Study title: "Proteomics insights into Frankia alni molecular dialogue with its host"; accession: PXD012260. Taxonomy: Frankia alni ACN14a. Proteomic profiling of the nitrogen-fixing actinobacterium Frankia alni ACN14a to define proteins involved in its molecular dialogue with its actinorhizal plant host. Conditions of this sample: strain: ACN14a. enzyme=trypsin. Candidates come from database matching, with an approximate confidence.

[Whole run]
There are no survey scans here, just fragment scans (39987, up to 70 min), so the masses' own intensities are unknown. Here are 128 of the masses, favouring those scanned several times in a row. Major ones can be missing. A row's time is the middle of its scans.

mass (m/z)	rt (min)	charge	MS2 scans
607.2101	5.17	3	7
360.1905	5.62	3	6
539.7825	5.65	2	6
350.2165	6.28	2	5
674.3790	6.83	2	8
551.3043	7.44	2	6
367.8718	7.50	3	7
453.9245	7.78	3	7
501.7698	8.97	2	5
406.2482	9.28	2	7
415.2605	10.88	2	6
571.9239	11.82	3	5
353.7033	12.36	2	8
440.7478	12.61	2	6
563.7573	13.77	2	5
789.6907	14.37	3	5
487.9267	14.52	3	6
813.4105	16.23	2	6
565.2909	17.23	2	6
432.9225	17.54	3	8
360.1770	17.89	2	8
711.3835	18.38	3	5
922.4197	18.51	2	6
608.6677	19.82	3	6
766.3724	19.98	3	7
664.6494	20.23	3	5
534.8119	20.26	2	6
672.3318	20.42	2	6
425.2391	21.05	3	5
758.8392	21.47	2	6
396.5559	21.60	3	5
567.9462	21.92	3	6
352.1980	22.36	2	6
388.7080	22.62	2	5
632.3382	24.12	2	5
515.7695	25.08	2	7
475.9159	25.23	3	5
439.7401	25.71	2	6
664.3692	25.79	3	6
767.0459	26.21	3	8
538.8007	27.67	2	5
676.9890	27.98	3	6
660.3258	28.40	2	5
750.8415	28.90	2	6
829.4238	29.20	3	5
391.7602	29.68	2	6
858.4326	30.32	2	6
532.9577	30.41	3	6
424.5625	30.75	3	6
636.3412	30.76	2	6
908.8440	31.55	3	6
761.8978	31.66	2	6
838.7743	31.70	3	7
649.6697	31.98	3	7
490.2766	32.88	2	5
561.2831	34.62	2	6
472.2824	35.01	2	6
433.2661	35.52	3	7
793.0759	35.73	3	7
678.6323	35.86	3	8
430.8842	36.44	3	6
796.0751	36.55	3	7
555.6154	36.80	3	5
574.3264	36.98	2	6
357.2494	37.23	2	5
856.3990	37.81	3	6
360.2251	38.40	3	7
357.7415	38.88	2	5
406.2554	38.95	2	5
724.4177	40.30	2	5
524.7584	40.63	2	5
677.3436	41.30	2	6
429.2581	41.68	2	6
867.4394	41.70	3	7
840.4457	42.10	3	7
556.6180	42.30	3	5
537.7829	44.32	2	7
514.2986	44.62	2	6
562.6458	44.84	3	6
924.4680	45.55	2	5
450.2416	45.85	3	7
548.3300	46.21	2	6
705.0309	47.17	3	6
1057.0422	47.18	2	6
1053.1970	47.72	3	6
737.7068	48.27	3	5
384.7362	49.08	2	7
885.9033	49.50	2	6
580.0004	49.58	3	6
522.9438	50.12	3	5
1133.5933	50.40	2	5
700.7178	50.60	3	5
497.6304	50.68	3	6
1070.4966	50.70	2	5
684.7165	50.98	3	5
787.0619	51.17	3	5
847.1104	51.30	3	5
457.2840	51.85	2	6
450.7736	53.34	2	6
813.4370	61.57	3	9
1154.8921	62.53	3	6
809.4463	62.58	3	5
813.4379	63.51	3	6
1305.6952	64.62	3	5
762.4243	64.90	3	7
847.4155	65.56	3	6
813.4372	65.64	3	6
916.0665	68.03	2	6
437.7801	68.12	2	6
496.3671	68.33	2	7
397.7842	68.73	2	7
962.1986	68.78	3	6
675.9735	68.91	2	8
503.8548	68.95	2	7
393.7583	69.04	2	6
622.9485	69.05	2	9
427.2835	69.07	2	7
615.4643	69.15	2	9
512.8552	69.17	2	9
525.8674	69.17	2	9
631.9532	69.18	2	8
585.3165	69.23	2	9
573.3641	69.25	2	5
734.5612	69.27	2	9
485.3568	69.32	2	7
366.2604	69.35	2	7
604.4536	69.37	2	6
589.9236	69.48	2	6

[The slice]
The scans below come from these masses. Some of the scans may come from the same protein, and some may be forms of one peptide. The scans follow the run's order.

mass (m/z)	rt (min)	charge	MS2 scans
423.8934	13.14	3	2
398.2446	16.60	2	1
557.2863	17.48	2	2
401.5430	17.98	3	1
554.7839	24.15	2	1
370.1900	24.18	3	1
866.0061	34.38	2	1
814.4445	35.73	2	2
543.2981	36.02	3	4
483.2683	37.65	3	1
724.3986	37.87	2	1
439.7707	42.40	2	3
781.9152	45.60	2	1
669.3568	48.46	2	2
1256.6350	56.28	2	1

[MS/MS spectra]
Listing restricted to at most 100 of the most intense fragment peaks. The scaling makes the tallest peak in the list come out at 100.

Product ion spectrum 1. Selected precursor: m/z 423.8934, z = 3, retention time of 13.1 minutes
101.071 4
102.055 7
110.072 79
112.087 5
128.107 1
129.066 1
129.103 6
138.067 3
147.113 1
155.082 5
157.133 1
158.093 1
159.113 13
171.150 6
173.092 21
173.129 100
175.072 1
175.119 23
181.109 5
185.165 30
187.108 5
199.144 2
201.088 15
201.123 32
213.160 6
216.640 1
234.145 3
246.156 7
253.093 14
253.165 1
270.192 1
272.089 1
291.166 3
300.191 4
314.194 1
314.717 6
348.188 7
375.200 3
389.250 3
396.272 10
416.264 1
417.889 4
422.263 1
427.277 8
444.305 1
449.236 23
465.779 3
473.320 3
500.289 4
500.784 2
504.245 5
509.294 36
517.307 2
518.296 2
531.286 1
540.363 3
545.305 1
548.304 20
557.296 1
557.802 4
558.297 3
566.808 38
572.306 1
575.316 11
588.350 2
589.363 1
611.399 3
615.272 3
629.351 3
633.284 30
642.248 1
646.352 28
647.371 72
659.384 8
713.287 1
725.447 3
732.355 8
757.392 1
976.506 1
Peak annotations: 175.12 = y1 +R, 444.31 = y3 +IR, 314.72 = y5^2 +AL, 422.26 = y7^2 +TN, 465.78 = y8^2 +S, 509.29 = y9^2 +S, 566.81 = y10^2 +D, 253.09 = b2 +HD, 642.25 = b6, 713.29 = b7 +A, 158.09 = y1-17, 314.19 = y2-17, 427.28 = y3-17, 540.36 = y4-17, 611.40 = y5-17, 725.45 = y6-17, 500.29 = y9-18^2, 500.78 = y9-17^2, 557.80 = y10-18^2, 558.30 = y10-17^2, 417.89 = p-18^3, 110.07 = imm(H), 112.09 = imm(R-17)
Plausible peptides: {"HDSSTNALIRR": 0.99}
Protein: Glucose-6-phosphate isomerase (pgi, Q0RUK4)

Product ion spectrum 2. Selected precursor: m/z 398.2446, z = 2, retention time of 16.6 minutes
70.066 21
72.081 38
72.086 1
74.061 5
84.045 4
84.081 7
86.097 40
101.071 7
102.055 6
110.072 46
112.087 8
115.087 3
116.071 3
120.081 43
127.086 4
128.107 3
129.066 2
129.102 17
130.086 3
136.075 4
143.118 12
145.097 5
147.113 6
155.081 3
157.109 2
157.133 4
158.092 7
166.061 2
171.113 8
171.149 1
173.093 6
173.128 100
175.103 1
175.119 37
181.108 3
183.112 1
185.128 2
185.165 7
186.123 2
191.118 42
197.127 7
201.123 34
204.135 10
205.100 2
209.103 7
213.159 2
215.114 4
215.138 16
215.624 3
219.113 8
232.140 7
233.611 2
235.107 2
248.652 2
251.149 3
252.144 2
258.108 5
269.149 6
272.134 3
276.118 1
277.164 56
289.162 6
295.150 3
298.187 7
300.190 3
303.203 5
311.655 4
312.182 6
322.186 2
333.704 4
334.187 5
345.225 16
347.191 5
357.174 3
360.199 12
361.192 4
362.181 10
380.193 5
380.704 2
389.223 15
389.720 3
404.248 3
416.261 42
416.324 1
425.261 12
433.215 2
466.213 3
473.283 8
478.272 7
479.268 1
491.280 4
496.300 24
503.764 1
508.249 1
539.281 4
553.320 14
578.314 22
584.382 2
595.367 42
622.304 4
Peak annotations: 175.12 = y1 +R, 425.26 = y3 +LH, 496.30 = y4 +A, 248.65 = y4^2, 595.37 = y5 +V, 298.19 = y5^2, 201.12 = b2 +TV, 300.19 = b3 +V, 157.11 = y1-18, 158.09 = y1-17, 295.15 = y2-17, 479.27 = y4-17, 183.11 = b2-18, 74.06 = a1, 173.13 = a2, 143.12 = VA-28 internal, 157.13 = AL-28 internal, 171.11 = VA internal, 185.13 = AL internal, 251.15 = LH internal, 322.19 = ALH internal, 72.08 = imm(V), 86.10 = imm(L/I), 110.07 = imm(H), 112.09 = imm(R-17)
Plausible peptides: {"TVVALHR": 0.99}
Protein: Superfamily I DNA and RNA helicases (FRAAL4811, Q0RGD6)
Looks chimeric with: DRHGVGVLAGGR/3 at m/z 398.55, with 232.14 = y2, 272.13 = b2, 289.16 = y3, 360.20 = y4, 466.21 = b4, 473.28 = y5, 622.30 = b6

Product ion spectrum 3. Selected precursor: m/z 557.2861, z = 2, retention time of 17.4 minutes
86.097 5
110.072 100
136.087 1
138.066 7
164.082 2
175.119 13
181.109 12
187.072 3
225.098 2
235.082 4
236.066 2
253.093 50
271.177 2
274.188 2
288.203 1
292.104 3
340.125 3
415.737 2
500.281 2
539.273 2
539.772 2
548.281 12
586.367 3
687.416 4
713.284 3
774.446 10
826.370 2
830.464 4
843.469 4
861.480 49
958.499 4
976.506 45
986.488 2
Compared with scan 1, the neutral mass is about 156.10 Da lighter. The peaks in common include scan 1's b2, b7 and y1. Moved by the same mass: scan 1's y3 to 288.20 (y2 here).
Peak annotations: 175.12 = y1 +R, 288.20 = y2 +I, 586.37 = y5 +NAL, 687.42 = y6 +T, 774.45 = y7 +S, 861.48 = y8 +S, 976.51 = y9 +D, 253.09 = b2 +HD, 340.13 = b3 +S, 713.28 = b7, 826.37 = b8 +L, 271.18 = y2-17, 843.47 = y8-18, 958.50 = y9-18, 235.08 = b2-18, 225.10 = a2, 548.28 = p-18^2, 86.10 = imm(L/I), 110.07 = imm(H)
Plausible peptides: {"HDSSTNALIR": 0.99}
Protein: Glucose-6-phosphate isomerase (pgi, Q0RUK4)

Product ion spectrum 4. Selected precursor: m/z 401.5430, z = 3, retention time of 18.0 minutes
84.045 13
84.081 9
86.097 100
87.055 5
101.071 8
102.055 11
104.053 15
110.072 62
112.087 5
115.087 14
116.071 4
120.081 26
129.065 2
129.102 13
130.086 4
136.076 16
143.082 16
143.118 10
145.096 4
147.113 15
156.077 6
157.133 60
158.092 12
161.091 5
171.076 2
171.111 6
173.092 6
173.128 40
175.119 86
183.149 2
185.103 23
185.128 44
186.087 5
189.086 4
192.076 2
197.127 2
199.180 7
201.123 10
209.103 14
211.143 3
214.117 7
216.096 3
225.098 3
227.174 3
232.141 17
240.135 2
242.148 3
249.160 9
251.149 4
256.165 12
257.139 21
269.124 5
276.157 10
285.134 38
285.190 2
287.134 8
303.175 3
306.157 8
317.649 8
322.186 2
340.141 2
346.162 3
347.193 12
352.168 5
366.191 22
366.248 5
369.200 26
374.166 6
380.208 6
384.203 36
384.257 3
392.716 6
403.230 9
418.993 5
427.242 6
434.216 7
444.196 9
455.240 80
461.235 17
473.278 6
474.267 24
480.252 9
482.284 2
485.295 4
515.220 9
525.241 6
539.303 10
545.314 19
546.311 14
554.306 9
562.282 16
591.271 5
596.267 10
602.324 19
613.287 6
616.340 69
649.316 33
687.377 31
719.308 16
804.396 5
Peak annotations: 147.11 = y1 +K, 276.16 = y2 +E, 347.19 = y3 +A, 461.24 = y4 +N, 562.28 = y5 +T, 649.32 = y6 +S, 285.13 = b2 +HF, 384.20 = b3 +V, 455.24 = b4 +A, 554.31 = b5 +V, 129.10 = y1-18, 130.09 = y1-17, 366.19 = b3-18, 257.14 = a2, 427.24 = a4, 269.12 = TNA-18 internal, 287.13 = TNA internal, 374.17 = STNA internal, 84.05 = imm(E-18), 84.08 = imm(K-17), 87.06 = imm(N), 102.06 = imm(E), 110.07 = imm(H), 120.08 = imm(F)
Plausible peptides: {"HFVAVSTNAEK": 0.99}
Protein: Glucose-6-phosphate isomerase (pgi, Q0RUK4)

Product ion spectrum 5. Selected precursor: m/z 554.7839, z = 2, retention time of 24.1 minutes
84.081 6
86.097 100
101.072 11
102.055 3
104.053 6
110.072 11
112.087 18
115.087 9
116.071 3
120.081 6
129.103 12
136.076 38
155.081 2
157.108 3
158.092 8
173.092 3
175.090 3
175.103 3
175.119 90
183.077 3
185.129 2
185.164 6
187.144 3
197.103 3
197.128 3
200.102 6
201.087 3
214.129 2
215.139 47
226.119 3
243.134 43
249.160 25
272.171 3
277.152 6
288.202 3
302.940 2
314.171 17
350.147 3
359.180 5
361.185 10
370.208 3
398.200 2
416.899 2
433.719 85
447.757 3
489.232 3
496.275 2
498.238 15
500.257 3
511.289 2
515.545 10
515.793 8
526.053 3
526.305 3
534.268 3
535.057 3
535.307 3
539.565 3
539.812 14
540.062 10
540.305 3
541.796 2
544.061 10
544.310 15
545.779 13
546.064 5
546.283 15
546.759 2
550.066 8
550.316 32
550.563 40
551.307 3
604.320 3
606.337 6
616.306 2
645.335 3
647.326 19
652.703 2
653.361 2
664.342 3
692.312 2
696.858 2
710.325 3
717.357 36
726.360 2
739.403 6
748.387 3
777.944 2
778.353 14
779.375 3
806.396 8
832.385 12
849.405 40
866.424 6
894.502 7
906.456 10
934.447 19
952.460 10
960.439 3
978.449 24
Peak annotations: 175.12 = y1 +R, 361.19 = y3 +GE, 398.20 = y6^2 +MFR, 866.42 = y7 +A, 433.72 = y7^2, 498.24 = y8^2 +E, 243.13 = b2 +IE, 314.17 = b3 +A, 748.39 = b6 +MFR, 934.45 = b8 +GE, 157.11 = y1-18, 158.09 = y1-17, 500.26 = y4-17, 647.33 = y5-17, 849.41 = y7-17, 978.45 = y8-17, 489.23 = y8-18^2, 215.14 = a2, 906.46 = a8, 545.78 = p-18^2, 173.09 = EA-28 internal, 183.08 = EA-18 internal, 201.09 = EA internal, 214.13 = RG internal, 86.10 = imm(L/I), 102.06 = imm(E), 104.05 = imm(M), 112.09 = imm(R-17), 120.08 = imm(F), 546.28 = p-18^2 iso1
Plausible peptides: {"IEAMFRGER": 0.99}
Protein: Glucose-6-phosphate isomerase (pgi, Q0RUK4)

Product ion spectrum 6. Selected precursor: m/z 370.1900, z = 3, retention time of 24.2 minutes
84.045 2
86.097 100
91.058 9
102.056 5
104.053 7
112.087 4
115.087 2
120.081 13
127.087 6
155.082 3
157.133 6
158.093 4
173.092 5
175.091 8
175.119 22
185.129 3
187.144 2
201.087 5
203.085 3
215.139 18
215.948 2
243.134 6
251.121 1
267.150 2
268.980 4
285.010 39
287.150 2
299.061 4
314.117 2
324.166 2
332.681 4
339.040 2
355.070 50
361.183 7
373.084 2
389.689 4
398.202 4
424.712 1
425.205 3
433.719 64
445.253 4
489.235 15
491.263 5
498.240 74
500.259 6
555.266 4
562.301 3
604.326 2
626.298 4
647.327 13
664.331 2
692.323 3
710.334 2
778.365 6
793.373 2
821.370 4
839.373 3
Same neutral mass as scan 5, in a different charge state and at about the same time. The peaks in common include scan 5's b2, y1, y3, y6^2, y7^2 and y8^2.
Peak annotations: 175.12 = y1 +R, 361.18 = y3 +GE, 332.68 = y5^2 +FR, 398.20 = y6^2 +M, 433.72 = y7^2 +A, 498.24 = y8^2 +E, 243.13 = b2 +IE, 158.09 = y1-17, 500.26 = y4-17, 647.33 = y5-17, 324.17 = y5-17^2, 778.37 = y6-17, 389.69 = y6-17^2, 424.71 = y7-18^2, 425.21 = y7-17^2, 489.24 = y8-18^2, 215.14 = a2, 173.09 = EA-28 internal, 175.09 = AM-28 internal, 201.09 = EA internal, 203.09 = AM internal, 84.05 = imm(E-18), 86.10 = imm(L/I), 102.06 = imm(E), 104.05 = imm(M), 112.09 = imm(R-17), 120.08 = imm(F)
Plausible peptides: {"IEAMFRGER": 0.99}
Protein: Glucose-6-phosphate isomerase (pgi, Q0RUK4)

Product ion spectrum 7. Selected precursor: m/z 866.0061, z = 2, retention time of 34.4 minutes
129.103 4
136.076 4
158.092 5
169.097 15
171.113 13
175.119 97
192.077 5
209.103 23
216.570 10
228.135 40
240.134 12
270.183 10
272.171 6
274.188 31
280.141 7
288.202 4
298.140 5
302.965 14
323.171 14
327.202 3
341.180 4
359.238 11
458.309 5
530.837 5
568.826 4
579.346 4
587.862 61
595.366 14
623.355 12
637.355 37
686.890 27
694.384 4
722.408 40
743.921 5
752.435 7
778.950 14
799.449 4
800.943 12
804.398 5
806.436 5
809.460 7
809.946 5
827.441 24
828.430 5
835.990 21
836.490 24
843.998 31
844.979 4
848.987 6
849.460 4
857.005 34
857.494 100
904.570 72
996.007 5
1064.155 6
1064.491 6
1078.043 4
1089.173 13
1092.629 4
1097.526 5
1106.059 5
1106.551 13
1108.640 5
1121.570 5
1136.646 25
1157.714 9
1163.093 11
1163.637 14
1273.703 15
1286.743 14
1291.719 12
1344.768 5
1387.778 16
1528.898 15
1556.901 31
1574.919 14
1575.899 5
Peak annotations: 175.12 = y1 +R, 288.20 = y2 +L, 359.24 = y3 +A, 458.31 = y4 +V, 595.37 = y5 +H, 904.57 = y8 +PVL, 530.84 = y9^2 +R, 587.86 = y10^2 +N, 752.44 = y13^2 +VTE, 809.46 = y14^2 +N, 228.14 = b2 +IN, 327.20 = b3 +V, 827.44 = b7, 1136.65 = b10 +PVL, 568.83 = b10^2, 1273.70 = b11 +H, 637.36 = b11^2, 686.89 = b12^2 +V, 722.41 = b13^2 +A, 1556.90 = b14 +L, 778.95 = b14^2, 158.09 = y1-17, 579.35 = y10-17^2, 1286.74 = y11-17, 1387.78 = y12-17, 694.38 = y12-17^2, 743.92 = y13-17^2, 800.94 = y14-17^2, 1528.90 = a14, 857.01 = p-18^2, 857.49 = p-17^2, 171.11 = VA internal
Plausible peptides: {"INVTENRPVLHVALR": 0.99}
Protein: Glucose-6-phosphate isomerase (pgi, Q0RUK4)

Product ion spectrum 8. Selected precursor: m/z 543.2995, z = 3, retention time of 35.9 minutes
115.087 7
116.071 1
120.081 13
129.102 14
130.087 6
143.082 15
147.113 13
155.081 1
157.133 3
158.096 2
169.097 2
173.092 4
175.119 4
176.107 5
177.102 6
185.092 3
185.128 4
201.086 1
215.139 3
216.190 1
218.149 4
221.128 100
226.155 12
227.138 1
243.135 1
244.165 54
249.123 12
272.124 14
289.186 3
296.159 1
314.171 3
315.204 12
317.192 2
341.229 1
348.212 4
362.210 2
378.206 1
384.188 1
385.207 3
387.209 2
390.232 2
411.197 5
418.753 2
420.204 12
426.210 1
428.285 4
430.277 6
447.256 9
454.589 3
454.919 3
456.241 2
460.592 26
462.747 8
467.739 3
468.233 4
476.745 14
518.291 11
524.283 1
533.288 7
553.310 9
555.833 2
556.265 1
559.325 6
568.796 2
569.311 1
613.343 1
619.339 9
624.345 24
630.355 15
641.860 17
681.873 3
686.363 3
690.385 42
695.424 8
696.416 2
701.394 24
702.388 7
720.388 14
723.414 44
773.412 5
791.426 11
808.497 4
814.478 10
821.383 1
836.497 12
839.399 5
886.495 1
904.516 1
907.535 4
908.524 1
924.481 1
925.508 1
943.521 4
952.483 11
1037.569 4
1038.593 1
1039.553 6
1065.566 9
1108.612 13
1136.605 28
Peak annotations: 147.11 = y1 +K, 244.17 = y2 +P, 315.20 = y3 +A, 428.29 = y4 +L, 555.83 = y10^2, 613.34 = y11^2 +D, 641.86 = y12^2 +G, 690.39 = y13^2 +P, 460.59 = y13^3, 249.12 = b2 +TF, 129.10 = y1-18, 130.09 = y1-17, 226.16 = y2-18, 227.14 = y2-17, 681.87 = y13-17^2, 221.13 = a2, 426.21 = PGDR internal, 120.08 = imm(F)
Plausible peptides: {"TFPGDRPTNTLLAPK": 0.99}
Protein: Glucose-6-phosphate isomerase (pgi, Q0RUK4)
Looks chimeric with: ALRPDAVIATTAGTAAK/3 at m/z 542.98, with 185.13 = b2, 218.15 = y2, 289.19 = y3, 341.23 = b3, 390.23 = y4, 447.26 = y5, 518.29 = y6, 553.31 = b5, 619.34 = y7, 624.35 = b6, 720.39 = y8, 723.41 = b7, 791.43 = y9, 836.50 = b8, 907.54 = b9

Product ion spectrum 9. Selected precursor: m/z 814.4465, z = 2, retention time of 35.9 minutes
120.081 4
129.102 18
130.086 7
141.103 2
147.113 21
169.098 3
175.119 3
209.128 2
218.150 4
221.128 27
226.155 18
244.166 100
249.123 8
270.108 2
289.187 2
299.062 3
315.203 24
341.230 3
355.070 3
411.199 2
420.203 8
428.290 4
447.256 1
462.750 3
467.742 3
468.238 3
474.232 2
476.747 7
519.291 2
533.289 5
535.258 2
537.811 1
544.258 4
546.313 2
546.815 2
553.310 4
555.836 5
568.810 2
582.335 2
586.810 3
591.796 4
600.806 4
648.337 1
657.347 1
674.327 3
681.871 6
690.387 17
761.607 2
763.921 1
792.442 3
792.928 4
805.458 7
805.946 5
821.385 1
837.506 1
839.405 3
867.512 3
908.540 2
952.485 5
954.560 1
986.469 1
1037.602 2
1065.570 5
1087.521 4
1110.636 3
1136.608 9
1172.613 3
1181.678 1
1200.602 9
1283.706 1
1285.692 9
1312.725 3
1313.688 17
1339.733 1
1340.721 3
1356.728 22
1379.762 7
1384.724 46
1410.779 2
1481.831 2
The same neutral mass as scan 8, at another charge and at about the same time. The peaks in common include scan 8's b2, y1, y2, y3, y4, y10^2 and y13^2.
Peak annotations: 147.11 = y1 +K, 244.17 = y2 +P, 315.20 = y3 +A, 428.29 = y4 +L, 954.56 = y9, 555.84 = y10^2 +R, 1379.76 = y13 +PGD, 690.39 = y13^2, 763.92 = y14^2 +F, 249.12 = b2 +TF, 674.33 = b6, 986.47 = b9 +PTN, 1087.52 = b10 +T, 544.26 = b10^2, 1200.60 = b11 +L, 600.81 = b11^2, 1313.69 = b12 +L, 657.35 = b12^2, 1384.72 = b13 +A, 129.10 = y1-18, 130.09 = y1-17, 226.16 = y2-18, 681.87 = y13-17^2, 535.26 = b10-18^2, 591.80 = b11-18^2, 648.34 = b12-18^2, 221.13 = a2, 1172.61 = a11, 1285.69 = a12, 1356.73 = a13, 141.10 = AP-28 internal, 169.10 = AP internal, 270.11 = PGD internal, 120.08 = imm(F)
Plausible peptides: {"TFPGDRPTNTLLAPK": 0.99}
Protein: Glucose-6-phosphate isomerase (pgi, Q0RUK4)
Looks chimeric with: ALRPDAVIATTAGTAAK/2 at m/z 813.96, with 218.15 = y2, 289.19 = y3, 341.23 = b3, 447.26 = y5, 553.31 = b5

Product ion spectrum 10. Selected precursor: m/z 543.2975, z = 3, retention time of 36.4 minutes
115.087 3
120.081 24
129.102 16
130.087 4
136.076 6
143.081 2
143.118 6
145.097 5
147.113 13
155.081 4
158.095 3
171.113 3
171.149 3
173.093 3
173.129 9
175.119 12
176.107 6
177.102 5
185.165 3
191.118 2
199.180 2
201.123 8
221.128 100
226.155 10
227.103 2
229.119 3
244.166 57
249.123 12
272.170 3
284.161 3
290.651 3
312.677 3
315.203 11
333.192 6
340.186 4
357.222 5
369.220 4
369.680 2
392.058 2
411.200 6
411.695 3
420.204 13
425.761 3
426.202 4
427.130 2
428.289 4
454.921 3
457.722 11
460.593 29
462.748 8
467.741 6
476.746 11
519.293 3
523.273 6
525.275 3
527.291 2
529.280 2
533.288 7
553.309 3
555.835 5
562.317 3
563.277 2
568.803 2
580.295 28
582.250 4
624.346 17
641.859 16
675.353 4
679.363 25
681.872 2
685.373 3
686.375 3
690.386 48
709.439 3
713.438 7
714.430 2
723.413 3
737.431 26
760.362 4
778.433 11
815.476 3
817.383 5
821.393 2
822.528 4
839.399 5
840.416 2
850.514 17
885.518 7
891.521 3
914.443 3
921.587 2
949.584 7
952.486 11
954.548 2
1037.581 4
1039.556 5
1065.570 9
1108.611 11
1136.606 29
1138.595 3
Same precursor as scan 8. Recurring here: scan 8's y1, y2, y3, y4, y10^2, y12^2, y13^2 and y13^3.
Peak annotations: 147.11 = y1 +K, 244.17 = y2 +P, 315.20 = y3 +A, 428.29 = y4 +L, 555.84 = y10^2, 641.86 = y12^2 +GD, 690.39 = y13^2 +P, 460.59 = y13^3, 249.12 = b2 +TF, 129.10 = y1-18, 130.09 = y1-17, 226.16 = y2-18, 681.87 = y13-17^2, 221.13 = a2, 120.08 = imm(F)
Plausible peptides: {"TFPGDRPTNTLLAPK": 0.99}
Protein: Glucose-6-phosphate isomerase (pgi, Q0RUK4)
Looks chimeric with: RVPEAALLVVGGGPHR/3 at m/z 543.32, with 175.12 = y1, 523.27 = y5, 553.31 = b5, 580.30 = y6, 624.35 = b6, 679.36 = y7, 737.43 = b7, 778.43 = y8, 850.51 = b8, 891.52 = y9, 949.58 = b9

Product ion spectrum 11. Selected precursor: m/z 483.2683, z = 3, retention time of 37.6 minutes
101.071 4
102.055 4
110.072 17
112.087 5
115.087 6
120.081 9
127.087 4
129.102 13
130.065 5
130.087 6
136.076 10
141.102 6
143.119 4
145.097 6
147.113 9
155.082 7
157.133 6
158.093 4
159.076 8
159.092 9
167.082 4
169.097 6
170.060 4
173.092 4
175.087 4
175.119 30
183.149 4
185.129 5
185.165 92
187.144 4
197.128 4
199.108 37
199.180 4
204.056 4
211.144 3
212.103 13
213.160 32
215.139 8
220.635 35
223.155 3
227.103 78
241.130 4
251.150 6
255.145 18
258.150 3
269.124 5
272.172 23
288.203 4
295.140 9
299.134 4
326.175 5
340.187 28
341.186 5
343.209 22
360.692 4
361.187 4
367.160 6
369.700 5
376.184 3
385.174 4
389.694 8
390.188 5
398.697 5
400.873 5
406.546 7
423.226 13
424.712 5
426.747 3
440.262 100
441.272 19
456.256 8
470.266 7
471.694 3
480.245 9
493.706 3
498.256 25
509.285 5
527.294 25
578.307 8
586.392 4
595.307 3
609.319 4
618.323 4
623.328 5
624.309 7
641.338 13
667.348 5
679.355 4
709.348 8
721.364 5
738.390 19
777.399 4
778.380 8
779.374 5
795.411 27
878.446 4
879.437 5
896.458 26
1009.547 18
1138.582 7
Peak annotations: 175.12 = y1 +R, 272.17 = y2 +P, 343.21 = y3 +A, 440.26 = y4 +P, 220.64 = y4^2, 527.29 = y5 +S, 641.34 = y6 +N, 738.39 = y7 +P, 369.70 = y7^2, 795.41 = y8 +G, 896.46 = y9 +T, 1009.55 = y10 +L, 1138.58 = y11 +E, 618.32 = y12^2 +P, 213.16 = b2 +IV, 158.09 = y1-17, 255.15 = y2-17, 509.29 = y5-18, 623.33 = y6-18, 624.31 = y6-17, 721.36 = y7-17, 360.69 = y7-18^2, 361.19 = y7-17^2, 777.40 = y8-18, 778.38 = y8-17, 389.69 = y8-17^2, 878.45 = y9-18, 879.44 = y9-17, 609.32 = y12-18^2, 185.17 = a2, 127.09 = GP-28 internal, 141.10 = PA-28 internal, 155.08 = GP internal, 159.08 = TG internal, 169.10 = PA internal, 187.14 = LT-28 internal, 197.13 = VP internal, 199.11 = PE-28 internal, 212.10 = PN internal, 215.14 = LT internal, 227.10 = PE internal, 269.12 = GPN internal, 299.13 = PNS internal, 340.19 = PEL internal, 498.26 = PELTG internal, 595.31 = PELTGP internal, 102.06 = imm(E), 112.09 = imm(R-17)
Plausible peptides: {"IVPELTGPNSPAPR": 0.99}
Protein: Glucose-6-phosphate isomerase (pgi, Q0RUK4)

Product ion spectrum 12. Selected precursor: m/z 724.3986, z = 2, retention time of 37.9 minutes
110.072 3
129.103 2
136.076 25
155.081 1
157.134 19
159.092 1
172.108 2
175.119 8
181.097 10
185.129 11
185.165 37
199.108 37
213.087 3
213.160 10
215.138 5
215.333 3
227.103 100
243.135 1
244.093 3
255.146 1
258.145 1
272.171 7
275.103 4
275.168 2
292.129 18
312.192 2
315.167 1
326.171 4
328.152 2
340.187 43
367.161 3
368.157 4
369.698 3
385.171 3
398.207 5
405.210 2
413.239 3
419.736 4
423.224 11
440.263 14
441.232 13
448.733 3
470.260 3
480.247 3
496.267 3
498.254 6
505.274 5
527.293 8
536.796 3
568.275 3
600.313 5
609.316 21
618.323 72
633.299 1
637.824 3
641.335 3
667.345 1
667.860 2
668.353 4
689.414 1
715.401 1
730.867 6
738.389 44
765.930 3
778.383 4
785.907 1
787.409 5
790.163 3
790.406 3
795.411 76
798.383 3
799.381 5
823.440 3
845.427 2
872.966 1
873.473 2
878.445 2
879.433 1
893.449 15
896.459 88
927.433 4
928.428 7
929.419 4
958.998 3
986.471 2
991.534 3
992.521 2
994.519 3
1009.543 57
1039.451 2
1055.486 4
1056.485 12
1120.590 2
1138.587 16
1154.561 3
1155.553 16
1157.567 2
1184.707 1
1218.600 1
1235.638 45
The same neutral mass as scan 11, in a different charge state and at about the same time. The peaks in common include scan 11's y6, y7, y7^2, y8, y9, y10, y11 and y12^2.
Peak annotations: 175.12 = y1 +R, 272.17 = y2 +P, 440.26 = y4 +PA, 527.29 = y5 +S, 641.34 = y6 +N, 738.39 = y7 +P, 369.70 = y7^2, 795.41 = y8 +G, 398.21 = y8^2, 896.46 = y9 +T, 448.73 = y9^2, 1009.54 = y10 +L, 505.27 = y10^2, 1138.59 = y11 +E, 1235.64 = y12 +P, 618.32 = y12^2, 667.86 = y13^2 +V, 213.16 = b2 +IV, 255.15 = y2-17, 778.38 = y8-17, 878.45 = y9-18, 879.43 = y9-17, 991.53 = y10-18, 992.52 = y10-17, 496.27 = y10-18^2, 609.32 = y12-18^2, 185.17 = a2, 715.40 = p-18^2, 155.08 = GP internal, 199.11 = PE-28 internal, 215.14 = LT internal, 227.10 = PE internal, 243.14 = EL internal, 326.17 = VPE internal, 340.19 = PEL internal, 441.23 = PELT internal, 498.25 = PELTG internal
Plausible peptides: {"IVPELTGPNSPAPR": 0.99}
Protein: Glucose-6-phosphate isomerase (pgi, Q0RUK4)
Looks chimeric with: YQVQEMVYTER/2 at m/z 723.34, with 292.13 = b2, 405.21 = y3, 568.28 = y4, 667.35 = y5, 798.38 = y6, 1055.49 = y8

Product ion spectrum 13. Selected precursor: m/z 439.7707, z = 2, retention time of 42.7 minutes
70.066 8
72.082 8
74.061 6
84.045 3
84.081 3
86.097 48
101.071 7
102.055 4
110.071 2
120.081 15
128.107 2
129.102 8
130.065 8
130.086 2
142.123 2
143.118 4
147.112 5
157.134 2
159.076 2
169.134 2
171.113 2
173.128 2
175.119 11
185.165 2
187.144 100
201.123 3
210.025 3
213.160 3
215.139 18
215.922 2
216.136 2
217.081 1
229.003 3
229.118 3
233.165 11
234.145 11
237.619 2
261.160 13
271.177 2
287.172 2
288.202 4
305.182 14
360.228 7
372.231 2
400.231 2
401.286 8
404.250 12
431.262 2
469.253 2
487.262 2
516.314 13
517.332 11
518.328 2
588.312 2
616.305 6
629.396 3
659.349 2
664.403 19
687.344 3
Peak annotations: 147.11 = y1 +K, 234.15 = y2 +S, 305.18 = y3 +A, 404.25 = y4 +V, 517.33 = y5 +I, 664.40 = y6 +F, 215.14 = b2 +TL, 129.10 = y1-18, 130.09 = y1-17, 216.14 = y2-18, 287.17 = y3-18, 74.06 = a1, 187.14 = a2, 431.26 = p-17^2, 143.12 = VA-28 internal, 159.08 = AS internal, 171.11 = VA internal, 185.17 = IV-28 internal, 213.16 = IV internal, 233.17 = LF-28 internal, 261.16 = LF internal, 360.23 = FIV internal, 72.08 = imm(V), 84.08 = imm(K-17), 86.10 = imm(L/I), 120.08 = imm(F)
Plausible peptides: {"TLFIVASK": 0.99}
Protein: Glucose-6-phosphate isomerase (pgi, Q0RUK4)

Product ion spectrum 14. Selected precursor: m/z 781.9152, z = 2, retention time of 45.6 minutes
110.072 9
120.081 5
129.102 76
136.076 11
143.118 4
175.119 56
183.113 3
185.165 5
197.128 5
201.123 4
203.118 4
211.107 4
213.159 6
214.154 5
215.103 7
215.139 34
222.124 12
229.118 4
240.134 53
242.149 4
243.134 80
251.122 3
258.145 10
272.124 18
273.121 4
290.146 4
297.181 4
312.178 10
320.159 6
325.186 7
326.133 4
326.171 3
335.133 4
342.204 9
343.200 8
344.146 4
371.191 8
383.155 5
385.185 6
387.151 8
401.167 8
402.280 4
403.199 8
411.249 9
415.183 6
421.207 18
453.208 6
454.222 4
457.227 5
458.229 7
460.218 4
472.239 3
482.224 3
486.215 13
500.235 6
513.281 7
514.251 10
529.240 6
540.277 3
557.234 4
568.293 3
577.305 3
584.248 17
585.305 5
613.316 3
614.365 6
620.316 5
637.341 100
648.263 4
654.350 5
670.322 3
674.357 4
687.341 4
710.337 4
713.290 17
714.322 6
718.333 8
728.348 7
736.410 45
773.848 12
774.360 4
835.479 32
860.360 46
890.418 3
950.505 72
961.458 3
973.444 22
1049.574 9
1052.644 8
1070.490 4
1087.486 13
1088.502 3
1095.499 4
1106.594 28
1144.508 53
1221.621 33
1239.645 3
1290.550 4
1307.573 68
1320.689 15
Peak annotations: 175.12 = y1 +R, 312.18 = y2 +H, 411.25 = y3 +V, 637.34 = y5 +PE, 736.41 = y6 +V, 835.48 = y7 +V, 950.51 = y8 +D, 1049.57 = y9 +V, 1106.59 = y10 +G, 1221.62 = y11 +D, 1320.69 = y12 +V, 243.13 = b2 +IE, 342.20 = b3 +V, 457.23 = b4 +D, 514.25 = b5 +G, 613.32 = b6 +V, 728.35 = b7 +D, 620.32 = y5-17, 710.34 = b7-18, 215.14 = a2, 197.13 = VP internal, 201.12 = EV-28 internal, 211.11 = EV-18 internal, 215.10 = VD internal, 229.12 = EV internal, 272.12 = VDG internal, 326.13 = EVD-18 internal, 326.17 = VPE internal, 344.15 = EVD internal, 371.19 = VDGV internal, 387.15 = DGVD internal, 401.17 = EVDG internal, 110.07 = imm(H)
Plausible peptides: {"IEVDGVDVVPEVHR": 0.99}
Protein: Glucose-6-phosphate isomerase (pgi, Q0RUK4)

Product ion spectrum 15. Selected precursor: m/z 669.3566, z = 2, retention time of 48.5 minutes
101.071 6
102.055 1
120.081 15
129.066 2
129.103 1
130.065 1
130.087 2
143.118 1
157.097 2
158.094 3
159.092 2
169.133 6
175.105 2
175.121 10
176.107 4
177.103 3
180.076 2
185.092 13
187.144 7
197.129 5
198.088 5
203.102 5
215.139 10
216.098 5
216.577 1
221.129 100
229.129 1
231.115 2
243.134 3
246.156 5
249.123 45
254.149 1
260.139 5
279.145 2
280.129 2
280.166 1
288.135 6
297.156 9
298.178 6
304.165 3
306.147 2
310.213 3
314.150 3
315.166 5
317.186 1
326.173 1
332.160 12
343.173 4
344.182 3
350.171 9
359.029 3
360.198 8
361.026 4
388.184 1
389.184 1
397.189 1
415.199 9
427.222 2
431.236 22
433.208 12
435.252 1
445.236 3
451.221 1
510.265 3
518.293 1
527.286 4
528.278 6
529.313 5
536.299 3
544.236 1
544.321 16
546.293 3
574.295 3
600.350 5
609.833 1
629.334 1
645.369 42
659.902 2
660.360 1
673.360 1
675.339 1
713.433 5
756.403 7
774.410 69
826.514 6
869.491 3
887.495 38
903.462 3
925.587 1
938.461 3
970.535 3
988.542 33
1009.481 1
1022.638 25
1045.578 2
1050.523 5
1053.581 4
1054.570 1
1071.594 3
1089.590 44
Peak annotations: 175.12 = y1 +R, 246.16 = y2 +A, 360.20 = y3 +N, 431.24 = y4 +A, 544.32 = y5 +L, 645.37 = y6 +T, 774.41 = y7 +E, 887.50 = y8 +L, 988.54 = y9 +T, 1089.59 = y10 +T, 249.12 = b2 +TF, 350.17 = b3 +T, 451.22 = b4 +T, 158.09 = y1-17, 229.13 = y2-17, 343.17 = y3-17, 756.40 = y7-18, 869.49 = y8-18, 970.54 = y9-18, 536.30 = y10-18^2, 609.83 = y11-18^2, 231.12 = b2-18, 332.16 = b3-18, 433.21 = b4-18, 546.29 = b5-18, 675.34 = b6-18, 221.13 = a2, 185.09 = TT-18 internal, 187.14 = TL-28 internal, 197.13 = TL-18 internal, 203.10 = TT internal, 215.14 = TL internal, 243.13 = LE internal, 326.17 = TLE-18 internal, 344.18 = TLE internal, 102.06 = imm(E), 120.08 = imm(F)
Plausible peptides: {"TFTTLETLANAR": 0.99}
Protein: Glucose-6-phosphate isomerase (pgi, Q0RUK4)

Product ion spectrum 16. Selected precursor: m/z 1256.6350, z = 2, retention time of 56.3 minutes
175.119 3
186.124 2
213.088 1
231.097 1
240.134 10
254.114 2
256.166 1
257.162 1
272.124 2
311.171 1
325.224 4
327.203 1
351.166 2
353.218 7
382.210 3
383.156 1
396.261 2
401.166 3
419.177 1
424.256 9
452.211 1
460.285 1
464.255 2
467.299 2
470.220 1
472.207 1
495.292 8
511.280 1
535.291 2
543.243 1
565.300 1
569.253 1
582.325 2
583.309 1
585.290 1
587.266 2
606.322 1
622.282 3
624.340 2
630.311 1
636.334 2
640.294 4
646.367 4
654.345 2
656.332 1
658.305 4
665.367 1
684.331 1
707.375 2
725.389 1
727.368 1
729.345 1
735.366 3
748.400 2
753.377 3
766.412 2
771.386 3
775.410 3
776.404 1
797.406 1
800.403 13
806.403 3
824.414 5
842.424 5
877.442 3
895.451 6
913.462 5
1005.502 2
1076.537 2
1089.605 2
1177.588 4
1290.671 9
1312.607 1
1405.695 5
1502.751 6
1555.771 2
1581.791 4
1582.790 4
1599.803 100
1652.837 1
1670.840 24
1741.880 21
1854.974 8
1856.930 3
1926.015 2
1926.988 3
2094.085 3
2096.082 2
Peak annotations: 175.12 = y1 +R, 460.29 = y4 +TAL, 646.37 = y5 +W, 775.41 = y6 +E, 1005.50 = y8 +TE, 1076.54 = y9 +A, 1177.59 = y10 +T, 1290.67 = y11 +I, 1405.70 = y12 +D, 1502.75 = y13 +P, 1599.80 = y14 +P, 800.40 = y14^2, 1670.84 = y15 +A, 1741.88 = y16 +A, 1854.97 = y17 +L, 1926.02 = y18 +A, 2094.09 = y20 +PA, 419.18 = b4, 587.27 = b6 +PA, 658.31 = b7 +A, 771.39 = b8 +L, 842.42 = b9 +A, 913.46 = b10 +A, 1581.79 = y14-18, 1582.79 = y14-17, 1652.84 = y15-18, 272.12 = b3-18, 401.17 = b4-18, 569.25 = b6-18, 640.29 = b7-18, 753.38 = b8-18, 824.41 = b9-18, 895.45 = b10-18, 630.31 = a7, 213.09 = PD internal, 231.10 = TE internal, 240.13 = PAA internal, 256.17 = AAL internal, 327.20 = AALA internal, 353.22 = PAAL internal, 424.26 = PAALA internal, 495.29 = PAALAA internal
Plausible peptides: {"STTEPAALAAPPDITATEEWTALR": 0.99}
Protein: Glucose-6-phosphate isomerase (pgi, Q0RUK4)

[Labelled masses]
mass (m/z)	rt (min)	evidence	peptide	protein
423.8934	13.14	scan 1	HDSSTNALIRR	pgi
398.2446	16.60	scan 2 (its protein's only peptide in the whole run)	TVVALHR	Superfamily I DNA and RNA helicases (Q0RGD6) (rests on one peptide)
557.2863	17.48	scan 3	HDSSTNALIR	pgi
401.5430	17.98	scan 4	HFVAVSTNAEK	pgi
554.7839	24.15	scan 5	IEAMFRGER	pgi
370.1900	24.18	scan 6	IEAMFRGER	pgi
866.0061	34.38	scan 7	INVTENRPVLHVALR	pgi
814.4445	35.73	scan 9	TFPGDRPTNTLLAPK	pgi
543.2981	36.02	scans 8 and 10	TFPGDRPTNTLLAPK	pgi
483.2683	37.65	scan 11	IVPELTGPNSPAPR	pgi
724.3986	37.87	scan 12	IVPELTGPNSPAPR	pgi
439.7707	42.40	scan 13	TLFIVASK	pgi
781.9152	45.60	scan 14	IEVDGVDVVPEVHR	pgi
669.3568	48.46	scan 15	TFTTLETLANAR	pgi
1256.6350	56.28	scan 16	STTEPAALAAPPDITATEEWTALR	pgi

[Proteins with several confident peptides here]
- Scans 1, 3, 4, 5, 6, 7, 8, 9, 10, 11, 12, 13, 14, 15 and 16: 11 peptides of Glucose-6-phosphate isomerase (pgi, Q0RUK4). These scans cover residues 13-36, 98-121, 128-141, 221-240, 258-268, 479-493 and 537-561 of its 565 residues.